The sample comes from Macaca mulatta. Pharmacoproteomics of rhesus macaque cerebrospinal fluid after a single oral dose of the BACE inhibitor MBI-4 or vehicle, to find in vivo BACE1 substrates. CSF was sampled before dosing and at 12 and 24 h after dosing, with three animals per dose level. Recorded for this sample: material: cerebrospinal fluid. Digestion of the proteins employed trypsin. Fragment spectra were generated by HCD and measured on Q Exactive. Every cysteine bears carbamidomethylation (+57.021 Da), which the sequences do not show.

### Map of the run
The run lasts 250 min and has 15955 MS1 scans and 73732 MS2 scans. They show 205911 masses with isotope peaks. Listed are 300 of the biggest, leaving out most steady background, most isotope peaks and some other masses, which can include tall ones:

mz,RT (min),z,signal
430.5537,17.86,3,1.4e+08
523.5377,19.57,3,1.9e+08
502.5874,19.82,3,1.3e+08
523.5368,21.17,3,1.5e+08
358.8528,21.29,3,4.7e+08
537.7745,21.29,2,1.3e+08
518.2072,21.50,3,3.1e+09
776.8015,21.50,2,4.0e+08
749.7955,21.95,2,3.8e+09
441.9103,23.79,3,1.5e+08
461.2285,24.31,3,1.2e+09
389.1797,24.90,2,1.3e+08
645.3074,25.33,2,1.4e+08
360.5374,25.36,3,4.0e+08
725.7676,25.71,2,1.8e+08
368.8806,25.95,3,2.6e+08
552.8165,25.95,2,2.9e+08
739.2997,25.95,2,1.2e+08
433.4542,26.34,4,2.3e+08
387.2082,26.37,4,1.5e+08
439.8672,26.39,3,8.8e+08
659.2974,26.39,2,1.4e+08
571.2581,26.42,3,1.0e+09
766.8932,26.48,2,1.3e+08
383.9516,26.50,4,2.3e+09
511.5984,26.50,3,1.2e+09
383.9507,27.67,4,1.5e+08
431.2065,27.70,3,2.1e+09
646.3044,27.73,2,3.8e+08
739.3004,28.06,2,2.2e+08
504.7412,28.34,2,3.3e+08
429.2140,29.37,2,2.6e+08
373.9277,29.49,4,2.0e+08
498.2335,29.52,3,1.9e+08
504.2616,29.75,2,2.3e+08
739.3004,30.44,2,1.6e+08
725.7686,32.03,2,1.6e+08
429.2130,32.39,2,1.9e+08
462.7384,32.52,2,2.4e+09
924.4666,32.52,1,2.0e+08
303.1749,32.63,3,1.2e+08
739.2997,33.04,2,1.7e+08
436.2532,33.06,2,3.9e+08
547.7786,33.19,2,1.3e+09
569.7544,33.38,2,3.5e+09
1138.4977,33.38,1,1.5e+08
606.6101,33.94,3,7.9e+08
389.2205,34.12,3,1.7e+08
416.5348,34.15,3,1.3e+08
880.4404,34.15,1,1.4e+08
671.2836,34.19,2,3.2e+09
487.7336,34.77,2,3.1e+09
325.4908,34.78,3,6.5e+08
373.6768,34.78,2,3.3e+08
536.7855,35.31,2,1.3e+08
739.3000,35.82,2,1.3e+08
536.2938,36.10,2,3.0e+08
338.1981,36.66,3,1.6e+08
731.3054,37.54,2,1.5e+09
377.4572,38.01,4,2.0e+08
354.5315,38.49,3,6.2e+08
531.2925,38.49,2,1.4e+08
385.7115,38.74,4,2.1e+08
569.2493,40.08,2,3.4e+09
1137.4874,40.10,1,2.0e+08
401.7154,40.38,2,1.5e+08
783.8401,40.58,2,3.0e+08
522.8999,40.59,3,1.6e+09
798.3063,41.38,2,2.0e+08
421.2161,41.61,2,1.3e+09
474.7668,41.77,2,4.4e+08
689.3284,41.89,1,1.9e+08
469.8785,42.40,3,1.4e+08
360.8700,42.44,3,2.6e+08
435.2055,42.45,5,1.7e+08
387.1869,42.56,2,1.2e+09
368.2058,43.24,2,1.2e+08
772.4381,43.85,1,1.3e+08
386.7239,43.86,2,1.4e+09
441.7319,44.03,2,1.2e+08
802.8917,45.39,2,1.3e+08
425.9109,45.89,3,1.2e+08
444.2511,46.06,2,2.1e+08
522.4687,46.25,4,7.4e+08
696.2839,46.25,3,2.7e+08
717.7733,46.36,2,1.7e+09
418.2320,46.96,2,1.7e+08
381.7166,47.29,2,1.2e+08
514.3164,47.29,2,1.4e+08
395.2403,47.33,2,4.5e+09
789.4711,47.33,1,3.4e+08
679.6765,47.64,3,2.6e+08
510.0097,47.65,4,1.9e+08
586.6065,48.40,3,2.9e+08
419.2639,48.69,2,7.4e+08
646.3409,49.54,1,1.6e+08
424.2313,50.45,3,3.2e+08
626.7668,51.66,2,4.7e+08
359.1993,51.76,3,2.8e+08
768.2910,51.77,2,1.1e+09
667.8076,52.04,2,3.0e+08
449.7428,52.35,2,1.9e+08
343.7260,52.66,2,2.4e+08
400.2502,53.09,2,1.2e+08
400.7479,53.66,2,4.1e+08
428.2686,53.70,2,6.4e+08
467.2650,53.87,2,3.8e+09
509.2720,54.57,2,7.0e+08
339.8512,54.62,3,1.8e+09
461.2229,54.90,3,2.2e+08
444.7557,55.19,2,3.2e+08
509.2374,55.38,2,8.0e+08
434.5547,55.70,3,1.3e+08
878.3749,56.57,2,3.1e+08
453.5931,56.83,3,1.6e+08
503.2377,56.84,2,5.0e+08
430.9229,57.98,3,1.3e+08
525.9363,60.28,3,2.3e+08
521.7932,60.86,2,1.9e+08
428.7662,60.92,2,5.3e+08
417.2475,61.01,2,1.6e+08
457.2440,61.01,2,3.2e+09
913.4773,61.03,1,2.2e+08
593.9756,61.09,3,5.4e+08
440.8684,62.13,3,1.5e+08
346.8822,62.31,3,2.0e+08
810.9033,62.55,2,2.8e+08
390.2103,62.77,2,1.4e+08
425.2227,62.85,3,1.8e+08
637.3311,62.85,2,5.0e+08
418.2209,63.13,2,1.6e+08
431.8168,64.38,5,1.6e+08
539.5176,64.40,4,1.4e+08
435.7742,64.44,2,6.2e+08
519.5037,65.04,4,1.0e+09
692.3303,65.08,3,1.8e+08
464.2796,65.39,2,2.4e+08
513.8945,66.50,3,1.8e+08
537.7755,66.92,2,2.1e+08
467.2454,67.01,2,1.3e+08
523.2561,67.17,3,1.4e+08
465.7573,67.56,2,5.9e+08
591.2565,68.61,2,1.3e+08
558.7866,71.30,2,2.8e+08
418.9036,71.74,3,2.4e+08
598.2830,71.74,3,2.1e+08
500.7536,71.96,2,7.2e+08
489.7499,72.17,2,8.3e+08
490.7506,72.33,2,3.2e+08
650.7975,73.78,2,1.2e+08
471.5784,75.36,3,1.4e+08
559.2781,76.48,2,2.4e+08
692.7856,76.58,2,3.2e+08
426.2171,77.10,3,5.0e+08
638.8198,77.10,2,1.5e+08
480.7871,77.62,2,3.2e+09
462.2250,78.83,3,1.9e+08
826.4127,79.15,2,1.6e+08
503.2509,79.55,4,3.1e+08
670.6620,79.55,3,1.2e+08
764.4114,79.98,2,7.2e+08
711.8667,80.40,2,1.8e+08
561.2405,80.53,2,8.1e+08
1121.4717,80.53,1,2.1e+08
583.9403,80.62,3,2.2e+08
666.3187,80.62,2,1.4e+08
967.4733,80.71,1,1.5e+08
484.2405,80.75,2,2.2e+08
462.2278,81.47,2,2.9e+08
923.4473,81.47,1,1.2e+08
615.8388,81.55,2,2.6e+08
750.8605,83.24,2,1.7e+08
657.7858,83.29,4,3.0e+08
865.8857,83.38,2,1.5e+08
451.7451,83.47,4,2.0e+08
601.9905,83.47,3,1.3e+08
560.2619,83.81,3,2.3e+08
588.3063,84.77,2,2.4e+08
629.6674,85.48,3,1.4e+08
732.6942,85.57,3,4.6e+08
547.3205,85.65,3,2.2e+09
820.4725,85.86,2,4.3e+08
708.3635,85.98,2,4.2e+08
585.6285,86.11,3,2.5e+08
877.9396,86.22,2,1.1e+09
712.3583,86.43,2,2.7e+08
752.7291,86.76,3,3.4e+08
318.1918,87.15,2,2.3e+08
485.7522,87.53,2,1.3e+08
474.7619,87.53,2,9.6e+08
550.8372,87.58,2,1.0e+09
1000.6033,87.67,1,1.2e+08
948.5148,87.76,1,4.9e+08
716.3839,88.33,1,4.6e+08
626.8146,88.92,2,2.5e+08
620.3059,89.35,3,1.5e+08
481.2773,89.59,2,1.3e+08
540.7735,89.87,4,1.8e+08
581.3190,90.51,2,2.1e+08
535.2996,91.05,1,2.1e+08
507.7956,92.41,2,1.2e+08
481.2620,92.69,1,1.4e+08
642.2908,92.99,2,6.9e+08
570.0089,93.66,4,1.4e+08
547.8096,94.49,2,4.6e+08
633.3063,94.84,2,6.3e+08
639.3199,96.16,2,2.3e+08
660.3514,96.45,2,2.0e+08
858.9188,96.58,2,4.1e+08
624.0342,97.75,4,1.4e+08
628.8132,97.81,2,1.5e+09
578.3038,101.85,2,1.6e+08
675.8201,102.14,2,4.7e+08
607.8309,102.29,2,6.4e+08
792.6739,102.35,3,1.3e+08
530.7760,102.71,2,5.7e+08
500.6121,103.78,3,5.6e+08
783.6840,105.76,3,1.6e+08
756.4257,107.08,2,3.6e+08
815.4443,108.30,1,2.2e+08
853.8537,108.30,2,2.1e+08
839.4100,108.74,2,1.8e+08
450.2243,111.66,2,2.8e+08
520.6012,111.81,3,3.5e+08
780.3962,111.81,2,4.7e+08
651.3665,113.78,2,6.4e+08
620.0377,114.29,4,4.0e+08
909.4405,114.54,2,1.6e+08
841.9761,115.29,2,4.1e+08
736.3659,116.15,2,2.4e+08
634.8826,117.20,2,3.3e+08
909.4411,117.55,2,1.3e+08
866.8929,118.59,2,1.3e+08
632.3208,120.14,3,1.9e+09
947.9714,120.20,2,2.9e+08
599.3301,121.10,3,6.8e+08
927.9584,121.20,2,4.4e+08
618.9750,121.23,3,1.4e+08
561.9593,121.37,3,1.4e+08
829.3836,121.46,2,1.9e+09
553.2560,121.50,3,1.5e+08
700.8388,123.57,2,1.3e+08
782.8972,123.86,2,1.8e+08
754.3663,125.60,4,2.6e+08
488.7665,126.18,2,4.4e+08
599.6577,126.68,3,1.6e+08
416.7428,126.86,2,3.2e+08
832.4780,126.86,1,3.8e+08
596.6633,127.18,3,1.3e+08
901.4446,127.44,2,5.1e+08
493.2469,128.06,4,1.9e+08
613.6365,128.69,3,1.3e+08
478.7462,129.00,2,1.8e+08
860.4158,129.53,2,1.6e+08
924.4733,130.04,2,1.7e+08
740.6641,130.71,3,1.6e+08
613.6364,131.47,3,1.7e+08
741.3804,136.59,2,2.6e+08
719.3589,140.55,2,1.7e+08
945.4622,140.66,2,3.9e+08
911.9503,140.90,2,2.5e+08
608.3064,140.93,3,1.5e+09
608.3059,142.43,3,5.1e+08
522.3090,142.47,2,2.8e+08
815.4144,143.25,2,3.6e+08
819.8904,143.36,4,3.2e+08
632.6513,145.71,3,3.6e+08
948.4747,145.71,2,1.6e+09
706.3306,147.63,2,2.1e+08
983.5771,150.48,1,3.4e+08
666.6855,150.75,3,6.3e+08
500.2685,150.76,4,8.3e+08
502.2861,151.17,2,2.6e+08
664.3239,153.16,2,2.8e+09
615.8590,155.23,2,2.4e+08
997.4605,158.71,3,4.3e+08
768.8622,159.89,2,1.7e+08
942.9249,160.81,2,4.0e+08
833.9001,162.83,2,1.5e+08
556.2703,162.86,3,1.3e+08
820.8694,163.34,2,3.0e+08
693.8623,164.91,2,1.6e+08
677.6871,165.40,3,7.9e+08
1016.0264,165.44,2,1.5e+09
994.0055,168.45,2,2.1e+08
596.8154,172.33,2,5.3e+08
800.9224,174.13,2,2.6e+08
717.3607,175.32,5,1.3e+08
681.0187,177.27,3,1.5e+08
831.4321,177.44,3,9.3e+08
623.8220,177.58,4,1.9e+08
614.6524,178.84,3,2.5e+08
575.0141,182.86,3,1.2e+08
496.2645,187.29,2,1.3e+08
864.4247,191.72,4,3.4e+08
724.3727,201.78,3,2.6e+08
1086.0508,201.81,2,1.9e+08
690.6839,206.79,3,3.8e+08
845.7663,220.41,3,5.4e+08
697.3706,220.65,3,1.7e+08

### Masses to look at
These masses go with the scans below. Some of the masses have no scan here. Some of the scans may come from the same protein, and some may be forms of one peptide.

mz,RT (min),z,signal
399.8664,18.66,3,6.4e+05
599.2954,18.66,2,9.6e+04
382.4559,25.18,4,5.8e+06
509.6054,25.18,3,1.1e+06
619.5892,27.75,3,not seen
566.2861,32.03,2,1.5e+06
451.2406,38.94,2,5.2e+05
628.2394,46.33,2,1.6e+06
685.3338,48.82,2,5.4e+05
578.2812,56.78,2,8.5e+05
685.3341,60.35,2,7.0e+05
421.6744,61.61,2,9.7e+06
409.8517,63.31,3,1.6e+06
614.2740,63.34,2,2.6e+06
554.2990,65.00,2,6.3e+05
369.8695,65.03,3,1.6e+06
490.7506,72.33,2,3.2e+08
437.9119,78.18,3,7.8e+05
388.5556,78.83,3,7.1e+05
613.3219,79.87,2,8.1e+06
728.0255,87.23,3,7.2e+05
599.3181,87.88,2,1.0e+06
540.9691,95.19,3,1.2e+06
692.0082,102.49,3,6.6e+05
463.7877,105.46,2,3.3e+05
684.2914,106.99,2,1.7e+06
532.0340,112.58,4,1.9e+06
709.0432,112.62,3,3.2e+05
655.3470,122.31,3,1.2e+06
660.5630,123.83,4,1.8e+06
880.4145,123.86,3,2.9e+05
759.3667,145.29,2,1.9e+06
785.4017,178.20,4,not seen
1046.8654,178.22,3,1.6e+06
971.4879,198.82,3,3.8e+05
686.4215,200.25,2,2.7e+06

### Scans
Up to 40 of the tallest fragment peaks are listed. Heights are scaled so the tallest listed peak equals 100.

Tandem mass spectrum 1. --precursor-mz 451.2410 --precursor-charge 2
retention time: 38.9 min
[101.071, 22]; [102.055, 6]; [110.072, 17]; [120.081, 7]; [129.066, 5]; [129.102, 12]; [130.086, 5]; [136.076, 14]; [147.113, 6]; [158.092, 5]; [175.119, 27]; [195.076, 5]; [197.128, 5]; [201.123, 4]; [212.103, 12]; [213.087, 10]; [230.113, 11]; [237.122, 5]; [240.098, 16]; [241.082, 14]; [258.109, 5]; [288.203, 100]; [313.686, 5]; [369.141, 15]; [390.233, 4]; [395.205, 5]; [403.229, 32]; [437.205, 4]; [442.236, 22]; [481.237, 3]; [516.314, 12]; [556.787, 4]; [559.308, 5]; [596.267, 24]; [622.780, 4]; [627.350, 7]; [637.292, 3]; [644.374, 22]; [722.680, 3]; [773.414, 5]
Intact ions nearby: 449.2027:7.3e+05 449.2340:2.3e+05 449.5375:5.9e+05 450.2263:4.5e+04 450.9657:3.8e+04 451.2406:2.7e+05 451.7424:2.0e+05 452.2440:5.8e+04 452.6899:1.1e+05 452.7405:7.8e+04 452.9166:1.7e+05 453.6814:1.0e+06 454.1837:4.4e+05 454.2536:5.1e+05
Best match: QEQIDIR
Conf.: confident, 99%
From: Myb/SANT-like DNA-binding domain-containing protein 3 (MSANTD3, F6ZHT2)
Peaks accounted for: 288.203 y2 | 403.229 y3 | 175.119 y1 | 596.267 b5-H2O | 644.374 y5 | 442.236 precursor-H2O 2+ | 101.071 a1 | 240.098 b2-H2O | 369.141 b3-NH3 | 241.082 b2-NH3 | 516.314 y4 | 230.113 a2 | 627.350 y5-NH3 | 102.055 immonium E | 773.414 y6 | 258.109 b2 | 313.686 y5-H2O 2+ | 158.092 y1-NH3 | 481.237 b4-H2O

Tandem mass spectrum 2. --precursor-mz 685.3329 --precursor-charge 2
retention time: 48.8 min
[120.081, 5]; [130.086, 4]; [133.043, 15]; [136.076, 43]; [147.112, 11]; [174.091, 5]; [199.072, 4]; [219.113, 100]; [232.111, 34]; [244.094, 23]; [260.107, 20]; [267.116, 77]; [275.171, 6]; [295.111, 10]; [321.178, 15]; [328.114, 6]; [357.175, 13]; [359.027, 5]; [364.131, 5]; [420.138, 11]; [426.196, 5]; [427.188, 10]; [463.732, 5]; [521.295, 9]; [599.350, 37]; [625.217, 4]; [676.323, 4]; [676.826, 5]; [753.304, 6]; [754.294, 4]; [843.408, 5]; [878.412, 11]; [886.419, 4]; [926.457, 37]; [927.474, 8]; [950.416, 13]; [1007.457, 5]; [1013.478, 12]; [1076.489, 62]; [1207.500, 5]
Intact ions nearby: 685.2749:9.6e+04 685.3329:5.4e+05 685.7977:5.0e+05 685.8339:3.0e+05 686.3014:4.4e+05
Best match: QDLSPDDPQVQK
Conf.: confident, 99%
From: Cystatin E/M (CST6, A0A5F8AIP9)
Peaks accounted for: 926.457 y8 | 599.350 y5 | 244.094 b2 | 357.175 b3 | 147.112 y1 | 328.114 int(PDD) | 753.304 b7-H2O | 275.171 y2 | 676.826 precursor-H2O 2+ iso1 | 463.732 y8 2+ | 426.196 b4-H2O | 754.294 b7-NH3 | 676.323 precursor-H2O 2+ | 130.086 y1-NH3

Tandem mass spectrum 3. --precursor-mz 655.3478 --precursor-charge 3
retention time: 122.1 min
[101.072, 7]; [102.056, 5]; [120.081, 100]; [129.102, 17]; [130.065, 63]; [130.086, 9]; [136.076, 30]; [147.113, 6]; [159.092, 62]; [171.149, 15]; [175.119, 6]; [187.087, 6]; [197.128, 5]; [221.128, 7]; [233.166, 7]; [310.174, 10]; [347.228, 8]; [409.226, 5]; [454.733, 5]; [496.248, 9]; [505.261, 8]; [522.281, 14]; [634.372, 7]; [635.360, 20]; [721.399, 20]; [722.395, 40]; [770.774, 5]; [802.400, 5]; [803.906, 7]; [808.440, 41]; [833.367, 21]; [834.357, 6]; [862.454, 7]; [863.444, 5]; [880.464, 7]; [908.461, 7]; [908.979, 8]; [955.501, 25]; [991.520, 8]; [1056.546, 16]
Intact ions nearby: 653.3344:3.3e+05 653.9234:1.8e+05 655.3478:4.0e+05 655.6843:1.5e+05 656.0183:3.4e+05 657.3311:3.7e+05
Best match: RPPGNISWTFSSSSLSIK
Conf.: confident, 99%
From: Contactin-2 (CNTN2, A0A5K1UJU3)
Peaks accounted for: 120.081 immonium F | 159.092 immonium W | 808.440 y8 | 722.395 b7 | 955.501 y9 | 721.399 y7 | 635.360 b6 | 129.102 y1-H2O | 1056.546 y10 | 522.281 b5 | 496.248 b9-H2O 2+ | 130.086 y1-NH3 | 347.228 y3 | 991.520 b9-H2O | 505.261 b9 2+ | 634.372 y6 | 908.461 b8 | 147.113 y1 | 454.733 b8 2+

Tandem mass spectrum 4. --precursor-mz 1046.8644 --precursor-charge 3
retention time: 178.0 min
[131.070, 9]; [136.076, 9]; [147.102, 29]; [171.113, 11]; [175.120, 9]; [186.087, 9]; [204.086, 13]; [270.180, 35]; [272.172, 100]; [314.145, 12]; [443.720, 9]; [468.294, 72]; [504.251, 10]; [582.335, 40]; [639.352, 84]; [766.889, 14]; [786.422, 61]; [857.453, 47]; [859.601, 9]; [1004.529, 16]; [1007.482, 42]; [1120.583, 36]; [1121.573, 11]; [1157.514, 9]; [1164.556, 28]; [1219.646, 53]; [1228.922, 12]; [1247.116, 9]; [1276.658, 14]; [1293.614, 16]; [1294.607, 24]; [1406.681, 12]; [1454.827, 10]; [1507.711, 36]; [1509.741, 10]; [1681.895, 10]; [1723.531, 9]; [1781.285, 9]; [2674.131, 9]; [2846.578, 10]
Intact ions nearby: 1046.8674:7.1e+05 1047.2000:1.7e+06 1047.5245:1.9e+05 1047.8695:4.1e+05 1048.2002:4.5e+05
Best match: ARFPAETYALVGQQVTLECFAFGNPVPR
Conf.: confident, 99%
From: Contactin-2 (CNTN2, A0A5K1UJU3)
Peaks accounted for: 272.172 y2 | 639.352 y6 | 468.294 y4 | 786.422 y7 | 1219.646 b11 | 857.453 y8 | 1007.482 b9 | 582.335 y5 | 1507.711 y13 | 1120.583 b10 | 270.180 int(LVG) | 1164.556 y10 | 1294.607 y11 iso1 | 1004.529 y9 | 1293.614 y11 | 1276.658 b12 | 766.889 b14 2+ | 314.145 int(GQQ) | 1406.681 y12 | 504.251 b9 2+ | 136.076 immonium Y | 175.120 y1 | 186.087 int(GQ)

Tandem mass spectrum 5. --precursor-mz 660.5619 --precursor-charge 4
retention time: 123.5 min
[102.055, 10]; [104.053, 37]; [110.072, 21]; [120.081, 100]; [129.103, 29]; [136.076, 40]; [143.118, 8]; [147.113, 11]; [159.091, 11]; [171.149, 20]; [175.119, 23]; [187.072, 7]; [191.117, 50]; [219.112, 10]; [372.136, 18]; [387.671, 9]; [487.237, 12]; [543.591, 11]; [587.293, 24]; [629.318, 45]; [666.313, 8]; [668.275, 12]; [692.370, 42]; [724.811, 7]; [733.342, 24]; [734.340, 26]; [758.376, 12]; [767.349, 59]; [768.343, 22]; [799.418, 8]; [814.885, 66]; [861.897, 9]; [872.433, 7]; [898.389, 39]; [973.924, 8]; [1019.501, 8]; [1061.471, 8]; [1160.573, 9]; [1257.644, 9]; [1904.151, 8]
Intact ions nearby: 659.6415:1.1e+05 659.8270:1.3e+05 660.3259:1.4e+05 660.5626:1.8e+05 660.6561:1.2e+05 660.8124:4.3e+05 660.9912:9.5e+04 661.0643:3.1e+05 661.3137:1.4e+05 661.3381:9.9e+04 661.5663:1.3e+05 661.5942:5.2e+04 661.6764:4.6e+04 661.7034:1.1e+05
Best match: THEGWGVMLPCNPPAHYPGLSYR
Conf.: fairly confident, 90%
From: Contactin-2 (CNTN2, A0A5K1UJU3)
Peaks accounted for: 814.885 y14 2+ | 767.349 b7 | 629.318 y11 2+ | 692.370 y6 | 136.076 immonium Y | 898.389 b8 | 104.053 immonium M | 175.119 y1 | 110.072 immonium H | 372.136 int(PCN) | 668.275 b6 | 159.091 immonium W | 543.591 y14 3+ | 102.055 immonium E | 1257.644 y11 | 1160.573 y10 | 187.072 int(EG)

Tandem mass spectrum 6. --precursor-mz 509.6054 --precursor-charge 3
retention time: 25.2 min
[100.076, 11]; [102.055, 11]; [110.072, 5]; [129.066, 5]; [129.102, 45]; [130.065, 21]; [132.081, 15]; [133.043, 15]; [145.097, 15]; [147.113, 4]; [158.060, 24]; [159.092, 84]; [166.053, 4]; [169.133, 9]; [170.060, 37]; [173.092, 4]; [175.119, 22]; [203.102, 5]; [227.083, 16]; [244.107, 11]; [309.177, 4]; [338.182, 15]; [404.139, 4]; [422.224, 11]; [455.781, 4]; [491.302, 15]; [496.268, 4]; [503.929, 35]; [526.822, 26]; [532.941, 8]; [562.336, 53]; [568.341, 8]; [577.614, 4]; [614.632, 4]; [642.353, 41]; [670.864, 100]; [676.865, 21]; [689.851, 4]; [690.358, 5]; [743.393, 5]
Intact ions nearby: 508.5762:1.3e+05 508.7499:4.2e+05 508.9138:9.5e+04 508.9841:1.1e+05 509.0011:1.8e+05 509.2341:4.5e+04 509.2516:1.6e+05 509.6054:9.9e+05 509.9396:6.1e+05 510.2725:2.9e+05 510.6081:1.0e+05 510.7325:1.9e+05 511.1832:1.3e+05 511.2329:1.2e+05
Best match: WGCAAAGKPRPTVR
Conf.: confident, 99%
From: Contactin-2 (CNTN2, A0A5K1UJU3)
Peaks accounted for: 670.864 y13 2+ | 159.092 immonium W | 562.336 y11 2+ | 642.353 y12 2+ | 503.929 precursor-NH3 3+ | 526.822 y10 2+ | 175.119 y1 | 491.302 y9 2+ | 133.043 immonium C(cam) | 244.107 b2 | 129.066 int(AG) | 404.139 b3 | 455.781 y8 2+

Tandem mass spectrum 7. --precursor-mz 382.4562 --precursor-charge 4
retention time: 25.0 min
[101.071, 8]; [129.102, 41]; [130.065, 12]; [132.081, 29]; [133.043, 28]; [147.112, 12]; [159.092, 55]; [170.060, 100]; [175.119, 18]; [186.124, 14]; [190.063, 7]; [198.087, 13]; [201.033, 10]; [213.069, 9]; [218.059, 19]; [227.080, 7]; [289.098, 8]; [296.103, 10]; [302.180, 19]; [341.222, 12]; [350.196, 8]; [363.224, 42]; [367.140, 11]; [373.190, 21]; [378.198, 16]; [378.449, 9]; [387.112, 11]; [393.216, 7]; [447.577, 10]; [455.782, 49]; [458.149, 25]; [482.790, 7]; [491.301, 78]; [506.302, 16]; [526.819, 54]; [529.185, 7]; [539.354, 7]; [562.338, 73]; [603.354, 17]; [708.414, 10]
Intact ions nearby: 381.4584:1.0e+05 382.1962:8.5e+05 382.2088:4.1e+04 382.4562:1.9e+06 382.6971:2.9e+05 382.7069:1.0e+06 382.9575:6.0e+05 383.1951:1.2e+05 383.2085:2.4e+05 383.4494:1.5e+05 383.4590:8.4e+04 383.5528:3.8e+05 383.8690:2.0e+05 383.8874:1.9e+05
Same neutral mass as scan 6, in a different charge state and at about the same time. Recurring here: that scan's y1, y8 2+, y9 2+, y10 2+ and y11 2+.
Best match: WGCAAAGKPRPTVR
Conf.: confident, 99%
From: Contactin-2 (CNTN2, A0A5K1UJU3)
Peaks accounted for: 491.301 y9 2+ | 562.338 y11 2+ | 159.092 immonium W | 526.819 y10 2+ | 455.782 y8 2+ | 363.224 y6 2+ | 133.043 immonium C(cam) | 218.059 int(GC) | 175.119 y1 | 378.198 precursor-NH3 4+ | 186.124 int(GK) | 708.414 y6-NH3 | 447.577 y13 3+ | 378.449 precursor-NH3 4+ iso1 | 289.098 int(GCA) | 190.063 int(GC-CO) | 482.790 y9-NH3 2+

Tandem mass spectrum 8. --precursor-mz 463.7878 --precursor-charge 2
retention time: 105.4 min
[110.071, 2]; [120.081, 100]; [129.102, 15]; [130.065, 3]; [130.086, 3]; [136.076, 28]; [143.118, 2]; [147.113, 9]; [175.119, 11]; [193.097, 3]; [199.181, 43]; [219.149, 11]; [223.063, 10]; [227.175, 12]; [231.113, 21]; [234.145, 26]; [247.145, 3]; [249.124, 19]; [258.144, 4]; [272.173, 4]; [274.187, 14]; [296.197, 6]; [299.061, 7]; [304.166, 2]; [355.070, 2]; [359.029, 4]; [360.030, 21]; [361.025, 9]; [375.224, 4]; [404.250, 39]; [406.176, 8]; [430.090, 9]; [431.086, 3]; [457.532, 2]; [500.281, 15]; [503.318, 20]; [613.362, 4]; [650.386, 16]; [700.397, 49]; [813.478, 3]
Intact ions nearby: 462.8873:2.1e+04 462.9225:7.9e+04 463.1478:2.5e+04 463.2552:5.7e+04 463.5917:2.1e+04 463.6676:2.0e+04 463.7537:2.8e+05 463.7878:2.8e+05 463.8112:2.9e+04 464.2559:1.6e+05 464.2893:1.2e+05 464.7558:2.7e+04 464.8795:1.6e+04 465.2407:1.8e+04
Best match: LLSLPEVR
Conf.: confident, 99%
From: Carboxypeptidase (EGK_13815, G7MLK9)
Peaks accounted for: 700.397 y6 | 199.181 a2 | 500.281 y4 | 274.187 y2 | 227.175 b2 | 175.119 y1 | 296.197 b3-H2O | 613.362 y5 | 813.478 y7

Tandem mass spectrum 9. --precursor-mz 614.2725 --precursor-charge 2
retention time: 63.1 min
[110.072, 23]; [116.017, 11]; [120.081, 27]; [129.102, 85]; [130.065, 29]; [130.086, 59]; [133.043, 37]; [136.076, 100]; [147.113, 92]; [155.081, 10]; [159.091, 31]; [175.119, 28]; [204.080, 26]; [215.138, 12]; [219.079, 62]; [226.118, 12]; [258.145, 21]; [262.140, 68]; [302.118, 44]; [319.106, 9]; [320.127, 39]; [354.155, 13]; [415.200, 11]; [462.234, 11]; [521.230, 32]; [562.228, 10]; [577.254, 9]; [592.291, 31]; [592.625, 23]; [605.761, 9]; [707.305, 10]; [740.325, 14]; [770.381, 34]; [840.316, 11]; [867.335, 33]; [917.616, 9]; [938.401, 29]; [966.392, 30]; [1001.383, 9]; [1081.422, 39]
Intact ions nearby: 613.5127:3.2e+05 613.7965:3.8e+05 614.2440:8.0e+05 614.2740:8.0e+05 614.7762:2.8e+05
Best match: RGFCWCVDK
Conf.: confident, 99%
From: Insulin-like growth factor-binding protein 3 (IGFBP3, I0FH47)
Peaks accounted for: 147.113 y1 | 129.102 y1-H2O | 262.140 y2 | 130.086 y1-NH3 | 1081.422 b8 | 133.043 immonium C(cam) | 867.335 b6 | 521.230 b4 | 159.091 immonium W | 966.392 b7 | 120.081 immonium F | 354.155 b5 2+ | 707.305 b5 | 605.761 precursor-NH3 2+

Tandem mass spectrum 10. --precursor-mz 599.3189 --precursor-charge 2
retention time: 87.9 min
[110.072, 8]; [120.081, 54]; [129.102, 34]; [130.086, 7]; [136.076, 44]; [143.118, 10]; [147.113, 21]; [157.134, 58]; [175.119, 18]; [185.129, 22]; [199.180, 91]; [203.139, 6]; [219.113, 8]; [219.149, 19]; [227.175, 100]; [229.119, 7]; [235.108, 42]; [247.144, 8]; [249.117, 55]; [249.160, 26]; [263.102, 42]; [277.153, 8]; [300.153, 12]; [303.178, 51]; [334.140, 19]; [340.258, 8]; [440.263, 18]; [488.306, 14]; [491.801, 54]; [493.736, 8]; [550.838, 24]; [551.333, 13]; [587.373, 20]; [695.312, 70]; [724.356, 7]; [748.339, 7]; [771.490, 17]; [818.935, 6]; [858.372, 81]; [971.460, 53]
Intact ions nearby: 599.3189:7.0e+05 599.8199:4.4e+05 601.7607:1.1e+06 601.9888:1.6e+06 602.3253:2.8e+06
Best match: LLIYYNDQR
Conf.: confident, 99%
From: Ig-like domain-containing protein (A0A1D5R7D7)
Peaks accounted for: 227.175 b2 | 199.180 a2 | 858.372 y6 | 695.312 y5 | 971.460 y7 | 303.178 y2 | 136.076 immonium Y | 249.160 int(IY-CO) | 175.119 y1 | 340.258 b3 | 277.153 int(IY)

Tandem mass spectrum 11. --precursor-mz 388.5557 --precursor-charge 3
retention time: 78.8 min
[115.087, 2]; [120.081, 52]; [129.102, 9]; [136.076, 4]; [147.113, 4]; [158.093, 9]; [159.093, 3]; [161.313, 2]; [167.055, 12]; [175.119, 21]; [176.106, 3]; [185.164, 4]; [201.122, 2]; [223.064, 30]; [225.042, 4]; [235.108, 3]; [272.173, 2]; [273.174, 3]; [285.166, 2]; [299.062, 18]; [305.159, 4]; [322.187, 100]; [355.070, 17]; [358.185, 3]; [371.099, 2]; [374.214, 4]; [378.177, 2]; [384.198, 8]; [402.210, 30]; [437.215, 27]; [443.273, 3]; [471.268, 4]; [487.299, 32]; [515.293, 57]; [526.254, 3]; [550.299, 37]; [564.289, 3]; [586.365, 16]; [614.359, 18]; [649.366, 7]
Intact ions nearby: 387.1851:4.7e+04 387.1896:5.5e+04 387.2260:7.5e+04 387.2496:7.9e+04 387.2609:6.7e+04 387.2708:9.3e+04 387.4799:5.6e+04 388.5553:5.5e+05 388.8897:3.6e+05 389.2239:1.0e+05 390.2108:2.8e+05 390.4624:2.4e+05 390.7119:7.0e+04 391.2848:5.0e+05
Best match: RSGTLVIDFR
Conf.: confident, 99%
From: Neurofascin (NFASC, A0A5F7ZF69)
Peaks accounted for: 322.187 y2 | 515.293 b5 | 120.081 immonium F | 550.299 y4 | 487.299 a5 | 402.210 b4 | 437.215 y3 | 175.119 y1 | 614.359 b6 | 586.365 a6 | 158.093 y1-NH3 | 384.198 b4-H2O | 649.366 y5 | 305.159 y2-NH3 | 374.214 a4

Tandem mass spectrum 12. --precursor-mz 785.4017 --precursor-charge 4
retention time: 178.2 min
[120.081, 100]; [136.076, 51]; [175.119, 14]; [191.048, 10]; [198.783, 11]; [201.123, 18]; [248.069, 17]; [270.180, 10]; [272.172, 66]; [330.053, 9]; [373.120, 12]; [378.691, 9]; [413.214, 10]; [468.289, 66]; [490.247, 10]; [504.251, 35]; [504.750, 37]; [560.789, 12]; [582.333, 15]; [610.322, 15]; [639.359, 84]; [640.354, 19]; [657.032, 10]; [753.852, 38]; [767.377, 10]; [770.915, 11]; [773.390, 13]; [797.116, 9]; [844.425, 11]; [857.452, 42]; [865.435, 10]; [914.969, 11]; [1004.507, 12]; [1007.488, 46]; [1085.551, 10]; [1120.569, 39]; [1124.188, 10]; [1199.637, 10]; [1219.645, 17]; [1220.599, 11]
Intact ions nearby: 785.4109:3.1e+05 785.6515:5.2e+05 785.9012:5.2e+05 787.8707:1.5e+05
Same neutral mass as scan 4, in a different charge state and at about the same time. The peaks in common include scan 4's b11, y1, y2, y4, y5, y6, y8 and y9.
Best match: ARFPAETYALVGQQVTLECFAFGNPVPR
Conf.: fairly confident, 90%
From: Contactin-2 (CNTN2, A0A5K1UJU3)
Peaks accounted for: 120.081 immonium F | 639.359 y6 | 272.172 y2 | 468.289 y4 | 136.076 immonium Y | 1007.488 b9 | 857.452 y8 | 1120.569 b10 | 504.750 b9 2+ iso1 | 504.251 b9 2+ | 201.123 int(VT) | 1219.645 b11 | 582.333 y5 | 610.322 b11 2+ | 175.119 y1 | 773.390 b7 | 1004.507 y9 | 560.789 b10 2+ | 914.969 b17-NH3 2+ | 413.214 int(VGQQ) | 270.180 int(LVG) | 378.691 b7-NH3 2+

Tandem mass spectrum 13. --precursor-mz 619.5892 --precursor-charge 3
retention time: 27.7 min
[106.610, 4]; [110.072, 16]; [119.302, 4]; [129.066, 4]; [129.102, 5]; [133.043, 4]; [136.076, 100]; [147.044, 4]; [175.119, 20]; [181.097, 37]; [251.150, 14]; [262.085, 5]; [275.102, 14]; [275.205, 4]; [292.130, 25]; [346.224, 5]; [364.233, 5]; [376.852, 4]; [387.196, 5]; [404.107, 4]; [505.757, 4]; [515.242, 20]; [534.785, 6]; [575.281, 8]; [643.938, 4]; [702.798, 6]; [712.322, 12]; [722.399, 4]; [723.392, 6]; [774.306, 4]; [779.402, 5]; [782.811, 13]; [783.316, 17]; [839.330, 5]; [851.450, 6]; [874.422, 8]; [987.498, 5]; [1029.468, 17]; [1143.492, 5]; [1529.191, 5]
Best match: YQCTCNPGYHSTPDR picked at isotope +1
Conf.: fairly confident, 90%
From: Fibrillin-1 (FBN1, F6YVP3)
Peaks accounted for: 136.076 immonium Y | 292.130 b2 | 515.242 y9 2+ | 175.119 y1 | 783.316 y13 2+ iso1 | 1029.468 y9 | 110.072 immonium H | 275.102 b2-NH3 | 782.811 y13 2+ | 575.281 y5 | 702.798 y12 2+ | 387.196 y3 | 262.085 int(CT) | 133.043 immonium C(cam) | 774.306 y13-NH3 2+

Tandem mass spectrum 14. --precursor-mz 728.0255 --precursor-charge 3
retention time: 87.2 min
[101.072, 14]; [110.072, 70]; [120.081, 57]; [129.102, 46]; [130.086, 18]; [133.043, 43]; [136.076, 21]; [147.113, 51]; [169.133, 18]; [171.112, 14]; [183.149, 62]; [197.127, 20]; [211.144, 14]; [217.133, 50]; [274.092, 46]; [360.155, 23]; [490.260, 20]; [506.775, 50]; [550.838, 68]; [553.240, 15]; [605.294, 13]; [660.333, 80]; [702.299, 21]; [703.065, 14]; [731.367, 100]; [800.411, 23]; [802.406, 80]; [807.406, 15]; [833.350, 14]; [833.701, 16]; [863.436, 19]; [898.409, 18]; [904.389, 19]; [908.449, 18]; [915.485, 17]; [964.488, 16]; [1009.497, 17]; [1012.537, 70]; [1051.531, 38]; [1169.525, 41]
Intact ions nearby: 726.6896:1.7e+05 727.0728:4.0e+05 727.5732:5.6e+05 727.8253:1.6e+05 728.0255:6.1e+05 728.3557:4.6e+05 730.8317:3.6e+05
Best match: VAGDHVDLTTCPLAAGAQQEK picked at isotope +1
Conf.: confident, 99%
From: Cystatin E/M (CST6, A0A5F8AIP9)
Peaks accounted for: 731.367 y7 | 802.406 y8 | 660.333 y6 | 1012.537 y10 | 110.072 immonium H | 183.149 int(PL-CO) | 147.113 y1 | 506.775 y10 2+ | 129.102 y1-H2O | 133.043 immonium C(cam) | 1169.525 b11 | 908.449 b9 | 130.086 y1-NH3 | 915.485 y9 | 1009.497 b10 | 807.406 b8 | 211.144 int(PL) | 101.072 immonium Q | 171.112 b2

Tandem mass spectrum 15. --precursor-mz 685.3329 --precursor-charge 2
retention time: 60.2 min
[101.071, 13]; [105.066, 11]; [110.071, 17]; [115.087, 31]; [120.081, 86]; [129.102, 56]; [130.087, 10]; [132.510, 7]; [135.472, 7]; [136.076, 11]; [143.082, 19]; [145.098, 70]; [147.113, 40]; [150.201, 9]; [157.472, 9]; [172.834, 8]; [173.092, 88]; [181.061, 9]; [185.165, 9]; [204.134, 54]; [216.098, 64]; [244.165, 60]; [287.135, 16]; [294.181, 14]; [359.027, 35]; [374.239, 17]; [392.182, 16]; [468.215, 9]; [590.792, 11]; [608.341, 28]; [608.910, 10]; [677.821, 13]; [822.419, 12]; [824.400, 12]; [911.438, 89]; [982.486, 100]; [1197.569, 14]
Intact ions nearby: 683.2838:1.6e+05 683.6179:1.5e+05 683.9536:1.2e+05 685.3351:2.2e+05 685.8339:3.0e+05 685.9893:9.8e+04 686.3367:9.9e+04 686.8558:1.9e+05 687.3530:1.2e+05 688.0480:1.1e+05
Best match: TASQASDTFSGIGK
Conf.: confident, 99%
From: Adipose specific 2 (C10orf116, F7H4Y0)
Peaks accounted for: 982.486 y10 | 911.438 y9 | 173.092 b2 | 120.081 immonium F | 145.098 a2 | 216.098 int(SQ) | 129.102 y1-H2O | 204.134 y2 | 147.113 y1 | 608.341 y6 | 374.239 y4 | 287.135 int(ASQ) | 1197.569 y12 | 101.071 immonium Q | 130.087 y1-NH3

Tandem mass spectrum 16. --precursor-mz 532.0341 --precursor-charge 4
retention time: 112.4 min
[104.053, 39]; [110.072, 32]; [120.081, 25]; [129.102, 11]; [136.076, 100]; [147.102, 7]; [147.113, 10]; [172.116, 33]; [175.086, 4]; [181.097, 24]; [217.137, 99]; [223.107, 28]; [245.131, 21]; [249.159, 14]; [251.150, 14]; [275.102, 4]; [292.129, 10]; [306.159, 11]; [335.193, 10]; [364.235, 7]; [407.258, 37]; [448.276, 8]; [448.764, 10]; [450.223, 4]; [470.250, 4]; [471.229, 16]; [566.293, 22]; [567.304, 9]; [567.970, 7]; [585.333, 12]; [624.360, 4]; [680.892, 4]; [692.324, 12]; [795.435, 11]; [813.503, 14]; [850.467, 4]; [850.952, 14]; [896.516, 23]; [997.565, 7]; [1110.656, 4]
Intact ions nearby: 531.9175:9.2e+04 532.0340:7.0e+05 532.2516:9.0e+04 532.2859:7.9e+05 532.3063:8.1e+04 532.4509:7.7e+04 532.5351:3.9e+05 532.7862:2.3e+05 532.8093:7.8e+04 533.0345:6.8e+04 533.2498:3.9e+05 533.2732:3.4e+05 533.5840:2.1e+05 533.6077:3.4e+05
Best match: MLYQNDLHLTPTLHLTSK
Conf.: confident, 99%
From: Contactin-2 (CNTN2, A0A5K1UJU3)
Peaks accounted for: 136.076 immonium Y | 217.137 a2 | 104.053 immonium M | 110.072 immonium H | 896.516 y8 | 245.131 b2 | 850.952 y15-NH3 2+ | 251.150 int(LH) | 585.333 y5 | 129.102 y1-H2O | 795.435 y14 2+ | 292.129 int(YQ) | 335.193 y3 | 147.113 y1 | 448.764 y8 2+ | 448.276 y4 | 364.235 int(LHL) | 997.565 y9 | 624.360 y11 2+ | 680.892 y12 2+ | 850.467 y15-H2O 2+ | 1110.656 y10

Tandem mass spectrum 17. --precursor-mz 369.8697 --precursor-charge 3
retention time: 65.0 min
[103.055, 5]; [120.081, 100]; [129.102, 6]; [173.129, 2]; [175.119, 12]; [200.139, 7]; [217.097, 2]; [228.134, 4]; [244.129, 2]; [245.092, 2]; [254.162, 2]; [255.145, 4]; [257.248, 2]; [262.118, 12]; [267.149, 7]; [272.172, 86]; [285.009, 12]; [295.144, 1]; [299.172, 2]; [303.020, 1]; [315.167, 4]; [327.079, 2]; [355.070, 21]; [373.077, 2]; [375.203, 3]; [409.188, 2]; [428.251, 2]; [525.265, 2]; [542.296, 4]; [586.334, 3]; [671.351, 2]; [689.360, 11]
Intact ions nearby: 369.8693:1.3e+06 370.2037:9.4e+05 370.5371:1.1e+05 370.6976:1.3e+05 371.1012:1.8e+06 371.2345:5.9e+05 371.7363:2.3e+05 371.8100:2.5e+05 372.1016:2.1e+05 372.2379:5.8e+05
Best match: FFNIAKDPR
Conf.: confident, 98%
From: Neurofascin (NFASC, A0A5F7ZF69)
Peaks accounted for: 120.081 immonium F | 272.172 y2 | 175.119 y1 | 262.118 int(FN) | 267.149 a2 | 200.139 int(AK) | 228.134 int(NI) | 255.145 y2-NH3 | 315.167 int(AKD) | 375.203 int(FNI) | 586.334 y5 | 428.251 int(IAKD) | 299.172 int(NIA) | 409.188 b3 | 254.162 y2-H2O | 244.129 int(KD) | 295.144 b2

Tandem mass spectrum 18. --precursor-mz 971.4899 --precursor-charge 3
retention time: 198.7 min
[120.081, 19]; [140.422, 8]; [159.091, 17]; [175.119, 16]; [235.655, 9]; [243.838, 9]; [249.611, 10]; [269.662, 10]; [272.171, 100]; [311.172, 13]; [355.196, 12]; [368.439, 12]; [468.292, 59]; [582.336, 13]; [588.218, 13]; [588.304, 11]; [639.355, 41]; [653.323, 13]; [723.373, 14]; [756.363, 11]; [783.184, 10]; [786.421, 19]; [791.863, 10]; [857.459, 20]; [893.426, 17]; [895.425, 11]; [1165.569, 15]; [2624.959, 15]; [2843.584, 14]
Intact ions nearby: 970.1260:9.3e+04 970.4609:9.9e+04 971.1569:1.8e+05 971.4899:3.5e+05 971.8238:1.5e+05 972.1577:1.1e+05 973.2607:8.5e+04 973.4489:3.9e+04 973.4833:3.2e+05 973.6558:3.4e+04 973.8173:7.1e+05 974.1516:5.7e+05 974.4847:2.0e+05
Best match: FPAETYALVGQQVTLECFAFGNPVPR picked at isotope +1
Conf.: fairly confident, 90%
From: Contactin-2 (CNTN2, A0A5K1UJU3)
Peaks accounted for: 272.171 y2 | 468.292 y4 | 639.355 y6 | 857.459 y8 | 786.421 y7 | 120.081 immonium F | 893.426 b8 | 175.119 y1 | 582.336 y5 | 311.172 int(NPV)

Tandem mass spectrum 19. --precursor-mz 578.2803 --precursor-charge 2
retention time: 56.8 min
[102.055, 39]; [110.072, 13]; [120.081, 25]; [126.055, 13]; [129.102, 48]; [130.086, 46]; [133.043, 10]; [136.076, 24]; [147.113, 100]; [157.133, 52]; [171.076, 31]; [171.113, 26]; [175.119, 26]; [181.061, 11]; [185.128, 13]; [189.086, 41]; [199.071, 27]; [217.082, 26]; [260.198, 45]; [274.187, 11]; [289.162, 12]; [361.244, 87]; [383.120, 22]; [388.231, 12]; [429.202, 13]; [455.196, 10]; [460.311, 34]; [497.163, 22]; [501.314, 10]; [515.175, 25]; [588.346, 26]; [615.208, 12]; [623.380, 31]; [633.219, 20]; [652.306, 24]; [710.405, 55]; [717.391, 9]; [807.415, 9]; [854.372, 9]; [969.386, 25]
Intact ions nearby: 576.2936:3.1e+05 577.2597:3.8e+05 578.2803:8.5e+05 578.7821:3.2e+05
Best match: ESDNSYVTLK
Conf.: confident, 99%
From: Pentraxin family member (CRP, F7DHQ1)
Peaks accounted for: 147.113 y1 | 361.244 y3 | 710.405 y6 | 129.102 y1-H2O | 130.086 y1-NH3 | 260.198 y2 | 189.086 a2 | 102.055 a1 | 460.311 y4 | 623.380 y5 | 199.071 b2-H2O | 217.082 b2 | 515.175 b5-H2O | 136.076 immonium Y | 807.415 y7-NH3

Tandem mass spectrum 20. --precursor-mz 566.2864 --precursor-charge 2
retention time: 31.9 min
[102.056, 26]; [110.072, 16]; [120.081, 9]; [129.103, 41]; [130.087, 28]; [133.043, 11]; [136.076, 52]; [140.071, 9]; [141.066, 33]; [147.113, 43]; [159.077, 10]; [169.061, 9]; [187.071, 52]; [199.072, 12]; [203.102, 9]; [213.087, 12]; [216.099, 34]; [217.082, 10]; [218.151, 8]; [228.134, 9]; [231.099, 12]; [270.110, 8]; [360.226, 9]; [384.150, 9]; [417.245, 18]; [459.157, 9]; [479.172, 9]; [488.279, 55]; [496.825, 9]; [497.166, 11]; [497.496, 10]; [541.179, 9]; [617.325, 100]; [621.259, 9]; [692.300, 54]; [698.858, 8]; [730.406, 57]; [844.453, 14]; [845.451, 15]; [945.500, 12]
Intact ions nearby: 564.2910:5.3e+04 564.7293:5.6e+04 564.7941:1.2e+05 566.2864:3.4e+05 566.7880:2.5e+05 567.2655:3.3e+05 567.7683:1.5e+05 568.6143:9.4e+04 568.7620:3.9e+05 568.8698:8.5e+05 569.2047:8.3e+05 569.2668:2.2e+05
Best match: ADTNLEAGNVK
Conf.: confident, 99%
From: Fibrillin-1 (FBN1, F6YVP3)
Peaks accounted for: 617.325 y6 | 730.406 y7 | 488.279 y5 | 187.071 b2 | 147.113 y1 | 129.103 y1-H2O | 216.099 int(TN) | 130.087 y1-NH3 | 102.056 immonium E | 417.245 y4 | 845.451 y8 iso1 | 844.453 y8 | 945.500 y9 | 199.072 int(DT-H2O) | 159.077 a2 | 217.082 int(DT) | 384.150 b4-H2O | 360.226 y3 | 169.061 b2-H2O | 228.134 int(NL) | 270.110 b3-H2O

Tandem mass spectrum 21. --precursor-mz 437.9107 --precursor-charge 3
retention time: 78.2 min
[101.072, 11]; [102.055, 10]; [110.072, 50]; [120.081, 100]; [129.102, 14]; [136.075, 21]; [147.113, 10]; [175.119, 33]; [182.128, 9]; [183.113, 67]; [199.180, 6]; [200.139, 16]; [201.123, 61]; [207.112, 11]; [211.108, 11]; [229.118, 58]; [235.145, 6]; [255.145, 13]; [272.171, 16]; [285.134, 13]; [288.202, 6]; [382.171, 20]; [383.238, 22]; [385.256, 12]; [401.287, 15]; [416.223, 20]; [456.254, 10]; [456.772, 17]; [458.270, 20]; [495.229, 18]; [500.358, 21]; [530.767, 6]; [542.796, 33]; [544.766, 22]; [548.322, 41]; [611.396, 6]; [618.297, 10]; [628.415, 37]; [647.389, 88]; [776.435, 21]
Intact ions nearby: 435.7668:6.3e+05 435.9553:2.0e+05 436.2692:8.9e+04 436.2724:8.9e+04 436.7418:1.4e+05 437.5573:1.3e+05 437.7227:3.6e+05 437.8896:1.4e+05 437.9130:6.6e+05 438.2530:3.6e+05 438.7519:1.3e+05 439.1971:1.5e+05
Best match: QVGDFHQVIIR
Conf.: confident, 99%
From: Carboxypeptidase (EGK_13815, G7MLK9)
Peaks accounted for: 120.081 immonium F | 110.072 immonium H | 628.415 y5 | 542.796 y9 2+ | 175.119 y1 | 383.238 y6 2+ | 500.358 y4 | 382.171 b4-H2O | 456.772 y7 2+ | 200.139 a2 | 401.287 y3 | 285.134 int(FH) | 101.072 a1 | 211.108 b2-NH3 | 288.202 y2 | 611.396 y5-NH3

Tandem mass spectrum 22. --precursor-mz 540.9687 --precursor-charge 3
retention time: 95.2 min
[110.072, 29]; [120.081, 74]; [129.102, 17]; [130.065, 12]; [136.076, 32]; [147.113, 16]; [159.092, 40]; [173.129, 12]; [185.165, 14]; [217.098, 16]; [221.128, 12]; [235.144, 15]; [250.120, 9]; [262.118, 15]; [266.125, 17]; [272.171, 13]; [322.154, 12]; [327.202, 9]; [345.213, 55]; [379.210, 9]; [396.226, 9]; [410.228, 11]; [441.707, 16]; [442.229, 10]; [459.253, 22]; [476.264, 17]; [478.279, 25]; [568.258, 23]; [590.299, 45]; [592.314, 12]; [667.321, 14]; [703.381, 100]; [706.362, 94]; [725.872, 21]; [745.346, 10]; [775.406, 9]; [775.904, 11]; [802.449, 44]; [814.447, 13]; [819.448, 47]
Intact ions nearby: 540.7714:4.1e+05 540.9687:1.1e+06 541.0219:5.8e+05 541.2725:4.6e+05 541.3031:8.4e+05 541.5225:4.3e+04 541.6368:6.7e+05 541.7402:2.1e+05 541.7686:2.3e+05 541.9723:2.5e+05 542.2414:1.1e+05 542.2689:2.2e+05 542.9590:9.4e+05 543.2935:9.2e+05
Best match: HQLVGGNLVIMNPTK
Conf.: confident, 99%
From: Contactin-2 (CNTN2, A0A5K1UJU3)
Peaks accounted for: 703.381 y6 | 706.362 b7 | 345.213 y3 | 819.448 b8 | 590.299 y5 | 802.449 y7 | 110.072 immonium H | 478.279 b4 | 459.253 y4 | 266.125 b2 | 129.102 y1-H2O | 147.113 y1 | 592.314 b6 | 221.128 y4-H2O 2+ | 410.228 b8 2+ | 442.229 y4-NH3 | 379.210 b3 | 327.202 y3-H2O

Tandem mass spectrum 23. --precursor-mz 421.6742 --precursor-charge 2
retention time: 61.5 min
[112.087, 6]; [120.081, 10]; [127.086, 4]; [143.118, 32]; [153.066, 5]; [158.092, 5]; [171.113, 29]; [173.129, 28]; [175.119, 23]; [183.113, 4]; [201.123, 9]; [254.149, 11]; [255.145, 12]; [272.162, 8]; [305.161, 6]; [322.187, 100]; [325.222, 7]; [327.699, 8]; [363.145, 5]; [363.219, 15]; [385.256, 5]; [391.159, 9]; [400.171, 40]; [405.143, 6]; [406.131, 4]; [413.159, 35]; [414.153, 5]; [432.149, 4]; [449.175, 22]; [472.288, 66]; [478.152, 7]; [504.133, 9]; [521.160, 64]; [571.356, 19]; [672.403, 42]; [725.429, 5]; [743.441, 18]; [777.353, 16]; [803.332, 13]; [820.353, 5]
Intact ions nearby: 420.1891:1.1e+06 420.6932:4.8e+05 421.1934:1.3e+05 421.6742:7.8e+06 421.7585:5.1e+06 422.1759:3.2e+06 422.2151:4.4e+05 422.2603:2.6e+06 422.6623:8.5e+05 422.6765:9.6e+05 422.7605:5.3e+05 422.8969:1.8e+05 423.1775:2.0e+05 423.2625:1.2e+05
Best match: no reliable match
Seems to contain ions of: VATVSLPR, charge 2, m/z 421.76; its peaks: 171.113 b2 | 175.119 y1 | 272.162 b3 | 385.256 y3 | 472.288 y4 | 571.356 y5 | 672.403 y6 | 743.441 y7

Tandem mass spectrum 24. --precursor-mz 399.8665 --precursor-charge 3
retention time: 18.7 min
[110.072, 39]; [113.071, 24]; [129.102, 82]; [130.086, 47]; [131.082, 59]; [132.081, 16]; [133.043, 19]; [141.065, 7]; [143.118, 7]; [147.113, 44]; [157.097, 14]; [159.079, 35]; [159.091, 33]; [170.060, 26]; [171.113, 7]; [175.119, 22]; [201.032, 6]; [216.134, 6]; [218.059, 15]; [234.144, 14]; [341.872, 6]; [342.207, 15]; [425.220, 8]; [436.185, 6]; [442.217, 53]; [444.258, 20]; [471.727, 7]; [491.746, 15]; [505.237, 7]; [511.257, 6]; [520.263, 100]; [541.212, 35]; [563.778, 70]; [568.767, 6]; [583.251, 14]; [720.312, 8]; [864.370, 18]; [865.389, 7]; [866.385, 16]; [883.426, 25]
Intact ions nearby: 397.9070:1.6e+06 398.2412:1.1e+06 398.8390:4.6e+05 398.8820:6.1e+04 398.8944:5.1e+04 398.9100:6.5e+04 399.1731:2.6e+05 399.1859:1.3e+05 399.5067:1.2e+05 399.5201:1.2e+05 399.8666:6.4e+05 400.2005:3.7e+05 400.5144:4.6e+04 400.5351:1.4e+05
Best match: ASGVSDRFSGSK
Conf.: confident, 99%
From: Ig-like domain-containing protein (A0A1D5R7D7)
Peaks accounted for: 520.263 y10 2+ | 129.102 y1-H2O | 563.778 y11 2+ | 131.082 a2 | 442.217 y8 2+ | 130.086 y1-NH3 | 147.113 y1 | 159.079 b2 | 883.426 y8 | 491.746 y9 2+ | 157.097 int(GV) | 234.144 y2 | 141.065 b2-H2O | 216.134 y2-H2O | 511.257 y10-H2O 2+

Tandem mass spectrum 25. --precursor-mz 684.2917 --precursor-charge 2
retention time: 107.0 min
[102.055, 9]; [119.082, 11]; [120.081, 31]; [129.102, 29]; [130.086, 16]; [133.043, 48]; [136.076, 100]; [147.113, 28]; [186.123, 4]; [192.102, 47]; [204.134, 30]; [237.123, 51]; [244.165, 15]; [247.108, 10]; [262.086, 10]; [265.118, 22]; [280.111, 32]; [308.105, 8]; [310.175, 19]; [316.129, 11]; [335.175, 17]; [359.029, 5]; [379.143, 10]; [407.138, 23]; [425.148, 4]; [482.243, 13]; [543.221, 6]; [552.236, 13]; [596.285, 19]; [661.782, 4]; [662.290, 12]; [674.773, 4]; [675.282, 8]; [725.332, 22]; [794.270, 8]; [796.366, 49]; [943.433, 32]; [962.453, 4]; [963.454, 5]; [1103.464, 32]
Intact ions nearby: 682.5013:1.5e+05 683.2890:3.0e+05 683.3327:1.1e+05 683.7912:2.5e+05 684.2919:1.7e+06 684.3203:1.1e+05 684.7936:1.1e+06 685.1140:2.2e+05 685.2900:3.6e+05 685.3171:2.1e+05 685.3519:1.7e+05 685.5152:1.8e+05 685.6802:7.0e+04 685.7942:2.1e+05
Best match: YTCFAENFMGK
Conf.: confident, 99%
From: Contactin-2 (CNTN2, A0A5K1UJU3)
Peaks accounted for: 136.076 immonium Y | 237.123 a2 | 796.366 y7 | 133.043 immonium C(cam) | 280.111 int(CF-CO) | 1103.464 y9 | 943.433 y8 | 120.081 immonium F | 204.134 y2 | 129.102 y1-H2O | 147.113 y1 | 407.138 b3-H2O | 725.332 y6 | 265.118 b2 | 596.285 y5 | 335.175 y3 | 130.086 y1-NH3 | 482.243 y4 | 552.236 y9 2+ | 379.143 int(CFA) | 262.086 int(TC) | 247.108 b2-H2O | 102.055 immonium E | 675.282 precursor-H2O 2+ | 308.105 int(CF) | 425.148 b3 | 186.123 y2-H2O

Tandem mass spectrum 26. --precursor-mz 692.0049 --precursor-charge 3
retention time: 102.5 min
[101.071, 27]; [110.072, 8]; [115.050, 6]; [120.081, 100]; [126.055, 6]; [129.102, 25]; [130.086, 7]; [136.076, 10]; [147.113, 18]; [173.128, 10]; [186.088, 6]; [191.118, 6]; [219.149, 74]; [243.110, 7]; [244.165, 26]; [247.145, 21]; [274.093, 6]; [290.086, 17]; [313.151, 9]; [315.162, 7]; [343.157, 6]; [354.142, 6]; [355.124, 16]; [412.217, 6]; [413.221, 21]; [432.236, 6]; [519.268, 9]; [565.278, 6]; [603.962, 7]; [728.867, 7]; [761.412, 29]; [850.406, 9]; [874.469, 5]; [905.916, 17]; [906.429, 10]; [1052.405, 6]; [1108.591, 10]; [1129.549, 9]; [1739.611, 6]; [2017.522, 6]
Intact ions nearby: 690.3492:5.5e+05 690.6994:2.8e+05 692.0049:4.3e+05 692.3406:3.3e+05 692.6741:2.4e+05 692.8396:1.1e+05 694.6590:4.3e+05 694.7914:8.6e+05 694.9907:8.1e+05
Best match: not identified

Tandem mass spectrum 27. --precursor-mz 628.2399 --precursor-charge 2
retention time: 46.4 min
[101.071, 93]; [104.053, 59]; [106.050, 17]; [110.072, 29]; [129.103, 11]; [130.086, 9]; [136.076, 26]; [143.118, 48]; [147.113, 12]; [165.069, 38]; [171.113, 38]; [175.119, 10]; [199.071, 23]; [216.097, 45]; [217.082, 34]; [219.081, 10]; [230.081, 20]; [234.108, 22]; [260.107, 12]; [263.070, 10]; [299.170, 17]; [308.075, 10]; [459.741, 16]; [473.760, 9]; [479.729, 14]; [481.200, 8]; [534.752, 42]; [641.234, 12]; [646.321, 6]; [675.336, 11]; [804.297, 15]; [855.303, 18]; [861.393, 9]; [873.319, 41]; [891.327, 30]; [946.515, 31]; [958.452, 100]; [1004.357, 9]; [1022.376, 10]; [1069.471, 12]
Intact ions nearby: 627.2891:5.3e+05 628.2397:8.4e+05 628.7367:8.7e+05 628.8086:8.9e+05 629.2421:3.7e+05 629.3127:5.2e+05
Best match: EDVHCYSMQS
Conf.: confident, 99%
From: Insulin-like growth factor-binding protein 3 (IGFBP3, I0FH47)
Peaks accounted for: 101.071 immonium Q | 104.053 immonium M | 216.097 y2-H2O | 873.319 b7-H2O | 217.082 a2 | 891.327 b7 | 110.072 immonium H | 136.076 immonium Y | 234.108 y2 | 106.050 y1 | 804.297 b6 | 641.234 b5 | 1022.376 b8 | 1004.357 b8-H2O | 481.200 b4

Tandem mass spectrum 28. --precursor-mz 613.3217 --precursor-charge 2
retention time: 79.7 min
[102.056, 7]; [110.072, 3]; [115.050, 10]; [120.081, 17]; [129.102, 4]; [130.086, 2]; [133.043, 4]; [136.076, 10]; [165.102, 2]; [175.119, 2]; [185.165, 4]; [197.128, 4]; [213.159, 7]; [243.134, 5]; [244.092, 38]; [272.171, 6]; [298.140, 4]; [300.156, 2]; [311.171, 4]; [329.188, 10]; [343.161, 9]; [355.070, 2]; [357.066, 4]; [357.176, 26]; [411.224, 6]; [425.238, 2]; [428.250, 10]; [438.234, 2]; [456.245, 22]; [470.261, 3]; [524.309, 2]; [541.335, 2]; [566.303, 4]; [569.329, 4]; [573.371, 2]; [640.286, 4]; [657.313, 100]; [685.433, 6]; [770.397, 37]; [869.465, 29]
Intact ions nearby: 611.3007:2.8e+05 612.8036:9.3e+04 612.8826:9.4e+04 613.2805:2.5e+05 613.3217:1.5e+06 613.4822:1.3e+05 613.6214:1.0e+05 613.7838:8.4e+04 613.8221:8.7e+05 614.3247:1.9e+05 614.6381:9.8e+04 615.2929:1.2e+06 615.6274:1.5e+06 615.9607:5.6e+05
Best match: GGEIVIPCQPR
Conf.: confident, 99%
From: Contactin-2 (CNTN2, A0A5K1UJU3)
Peaks accounted for: 657.313 y5 | 244.092 b3 | 770.397 y6 | 869.465 y7 | 357.176 b4 | 456.245 b5 | 428.250 a5 | 115.050 b2 | 213.159 int(IV) | 102.056 immonium E | 272.171 y2 | 243.134 int(EI) | 569.329 b6 | 185.165 int(IV-CO) | 640.286 y5-NH3 | 133.043 immonium C(cam) | 175.119 y1 | 541.335 a6 | 300.156 int(GEI) | 438.234 b5-H2O

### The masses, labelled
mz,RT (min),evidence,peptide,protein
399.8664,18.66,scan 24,ASGVSDRFSGSK,Ig-like domain-containing protein (A0A1D5R7D7)
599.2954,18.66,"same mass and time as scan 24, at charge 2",ASGVSDRFSGSK,Ig-like domain-containing protein (A0A1D5R7D7)
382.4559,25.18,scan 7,WGCAAAGKPRPTVR,CNTN2
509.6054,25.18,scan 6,WGCAAAGKPRPTVR,CNTN2
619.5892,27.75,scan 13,YQCTCNPGYHSTPDR picked at isotope +1,FBN1
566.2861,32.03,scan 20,ADTNLEAGNVK,FBN1
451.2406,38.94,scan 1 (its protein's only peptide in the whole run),QEQIDIR,MSANTD3 (rests on one peptide)
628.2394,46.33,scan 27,EDVHCYSMQS,IGFBP3
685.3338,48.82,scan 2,QDLSPDDPQVQK,CST6
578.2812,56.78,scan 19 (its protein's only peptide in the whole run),ESDNSYVTLK,CRP (rests on one peptide)
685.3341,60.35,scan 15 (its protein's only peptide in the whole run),TASQASDTFSGIGK,C10orf116 (rests on one peptide)
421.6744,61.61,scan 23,not assigned,-
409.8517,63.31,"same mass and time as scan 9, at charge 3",RGFCWCVDK,IGFBP3
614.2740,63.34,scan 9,RGFCWCVDK,IGFBP3
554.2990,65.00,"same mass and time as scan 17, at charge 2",FFNIAKDPR,NFASC
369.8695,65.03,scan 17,FFNIAKDPR,NFASC
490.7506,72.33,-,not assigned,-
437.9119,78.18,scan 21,QVGDFHQVIIR,Carboxypeptidase (G7MLK9)
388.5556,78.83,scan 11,RSGTLVIDFR,NFASC
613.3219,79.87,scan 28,GGEIVIPCQPR,CNTN2
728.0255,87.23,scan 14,VAGDHVDLTTCPLAAGAQQEK picked at isotope +1,CST6
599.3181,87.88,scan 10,LLIYYNDQR,Ig-like domain-containing protein (A0A1D5R7D7)
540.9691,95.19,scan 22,HQLVGGNLVIMNPTK,CNTN2
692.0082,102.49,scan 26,not assigned,-
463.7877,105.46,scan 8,LLSLPEVR,Carboxypeptidase (G7MLK9)
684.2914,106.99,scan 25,YTCFAENFMGK,CNTN2
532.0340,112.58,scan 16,MLYQNDLHLTPTLHLTSK,CNTN2
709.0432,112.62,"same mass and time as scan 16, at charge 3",MLYQNDLHLTPTLHLTSK,CNTN2
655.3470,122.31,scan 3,RPPGNISWTFSSSSLSIK,CNTN2
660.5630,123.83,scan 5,THEGWGVMLPCNPPAHYPGLSYR,CNTN2
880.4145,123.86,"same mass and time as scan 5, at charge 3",THEGWGVMLPCNPPAHYPGLSYR,CNTN2
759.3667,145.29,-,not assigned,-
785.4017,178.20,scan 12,ARFPAETYALVGQQVTLECFAFGNPVPR,CNTN2
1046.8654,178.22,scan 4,ARFPAETYALVGQQVTLECFAFGNPVPR,CNTN2
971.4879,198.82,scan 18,FPAETYALVGQQVTLECFAFGNPVPR picked at isotope +1,CNTN2
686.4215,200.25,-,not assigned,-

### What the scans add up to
- Scans 2 and 14: 2 peptides of Cystatin E/M (CST6, A0A5F8AIP9). These scans cover residues 47-58 and 111-131 of its 157 residues.
- Scans 3, 4, 5, 6, 7, 12, 16, 18, 22, 25 and 28: 9 peptides of Contactin-2 (CNTN2, A0A5K1UJU3). These scans cover residues 88-102, 145-167, 243-270, 346-359, 433-443, 486-496, 914-931 and 949-966 of its 1040 residues.
- Scans 8 and 21: 2 peptides of Carboxypeptidase (EGK_13815, G7MLK9). These scans cover residues 332-339 and 434-444 of its 476 residues.
- Scans 9 and 27: 2 peptides of Insulin-like growth factor-binding protein 3 (IGFBP3, I0FH47). These scans cover residues 259-267 and 281-290 of its 291 residues.
- Scans 10 and 24: 2 peptides of Ig-like domain-containing protein (A0A1D5R7D7). These scans cover residues 92-112 of its 194 residues.
- Scans 11 and 17: 2 peptides of Neurofascin (NFASC, A0A5F7ZF69). These scans cover residues 183-191 and 197-206 of its 1464 residues.
- Scans 13 and 20: 2 peptides of Fibrillin-1 (FBN1, F6YVP3). These scans cover residues 25-35 and 1178-1192 of its 2871 residues.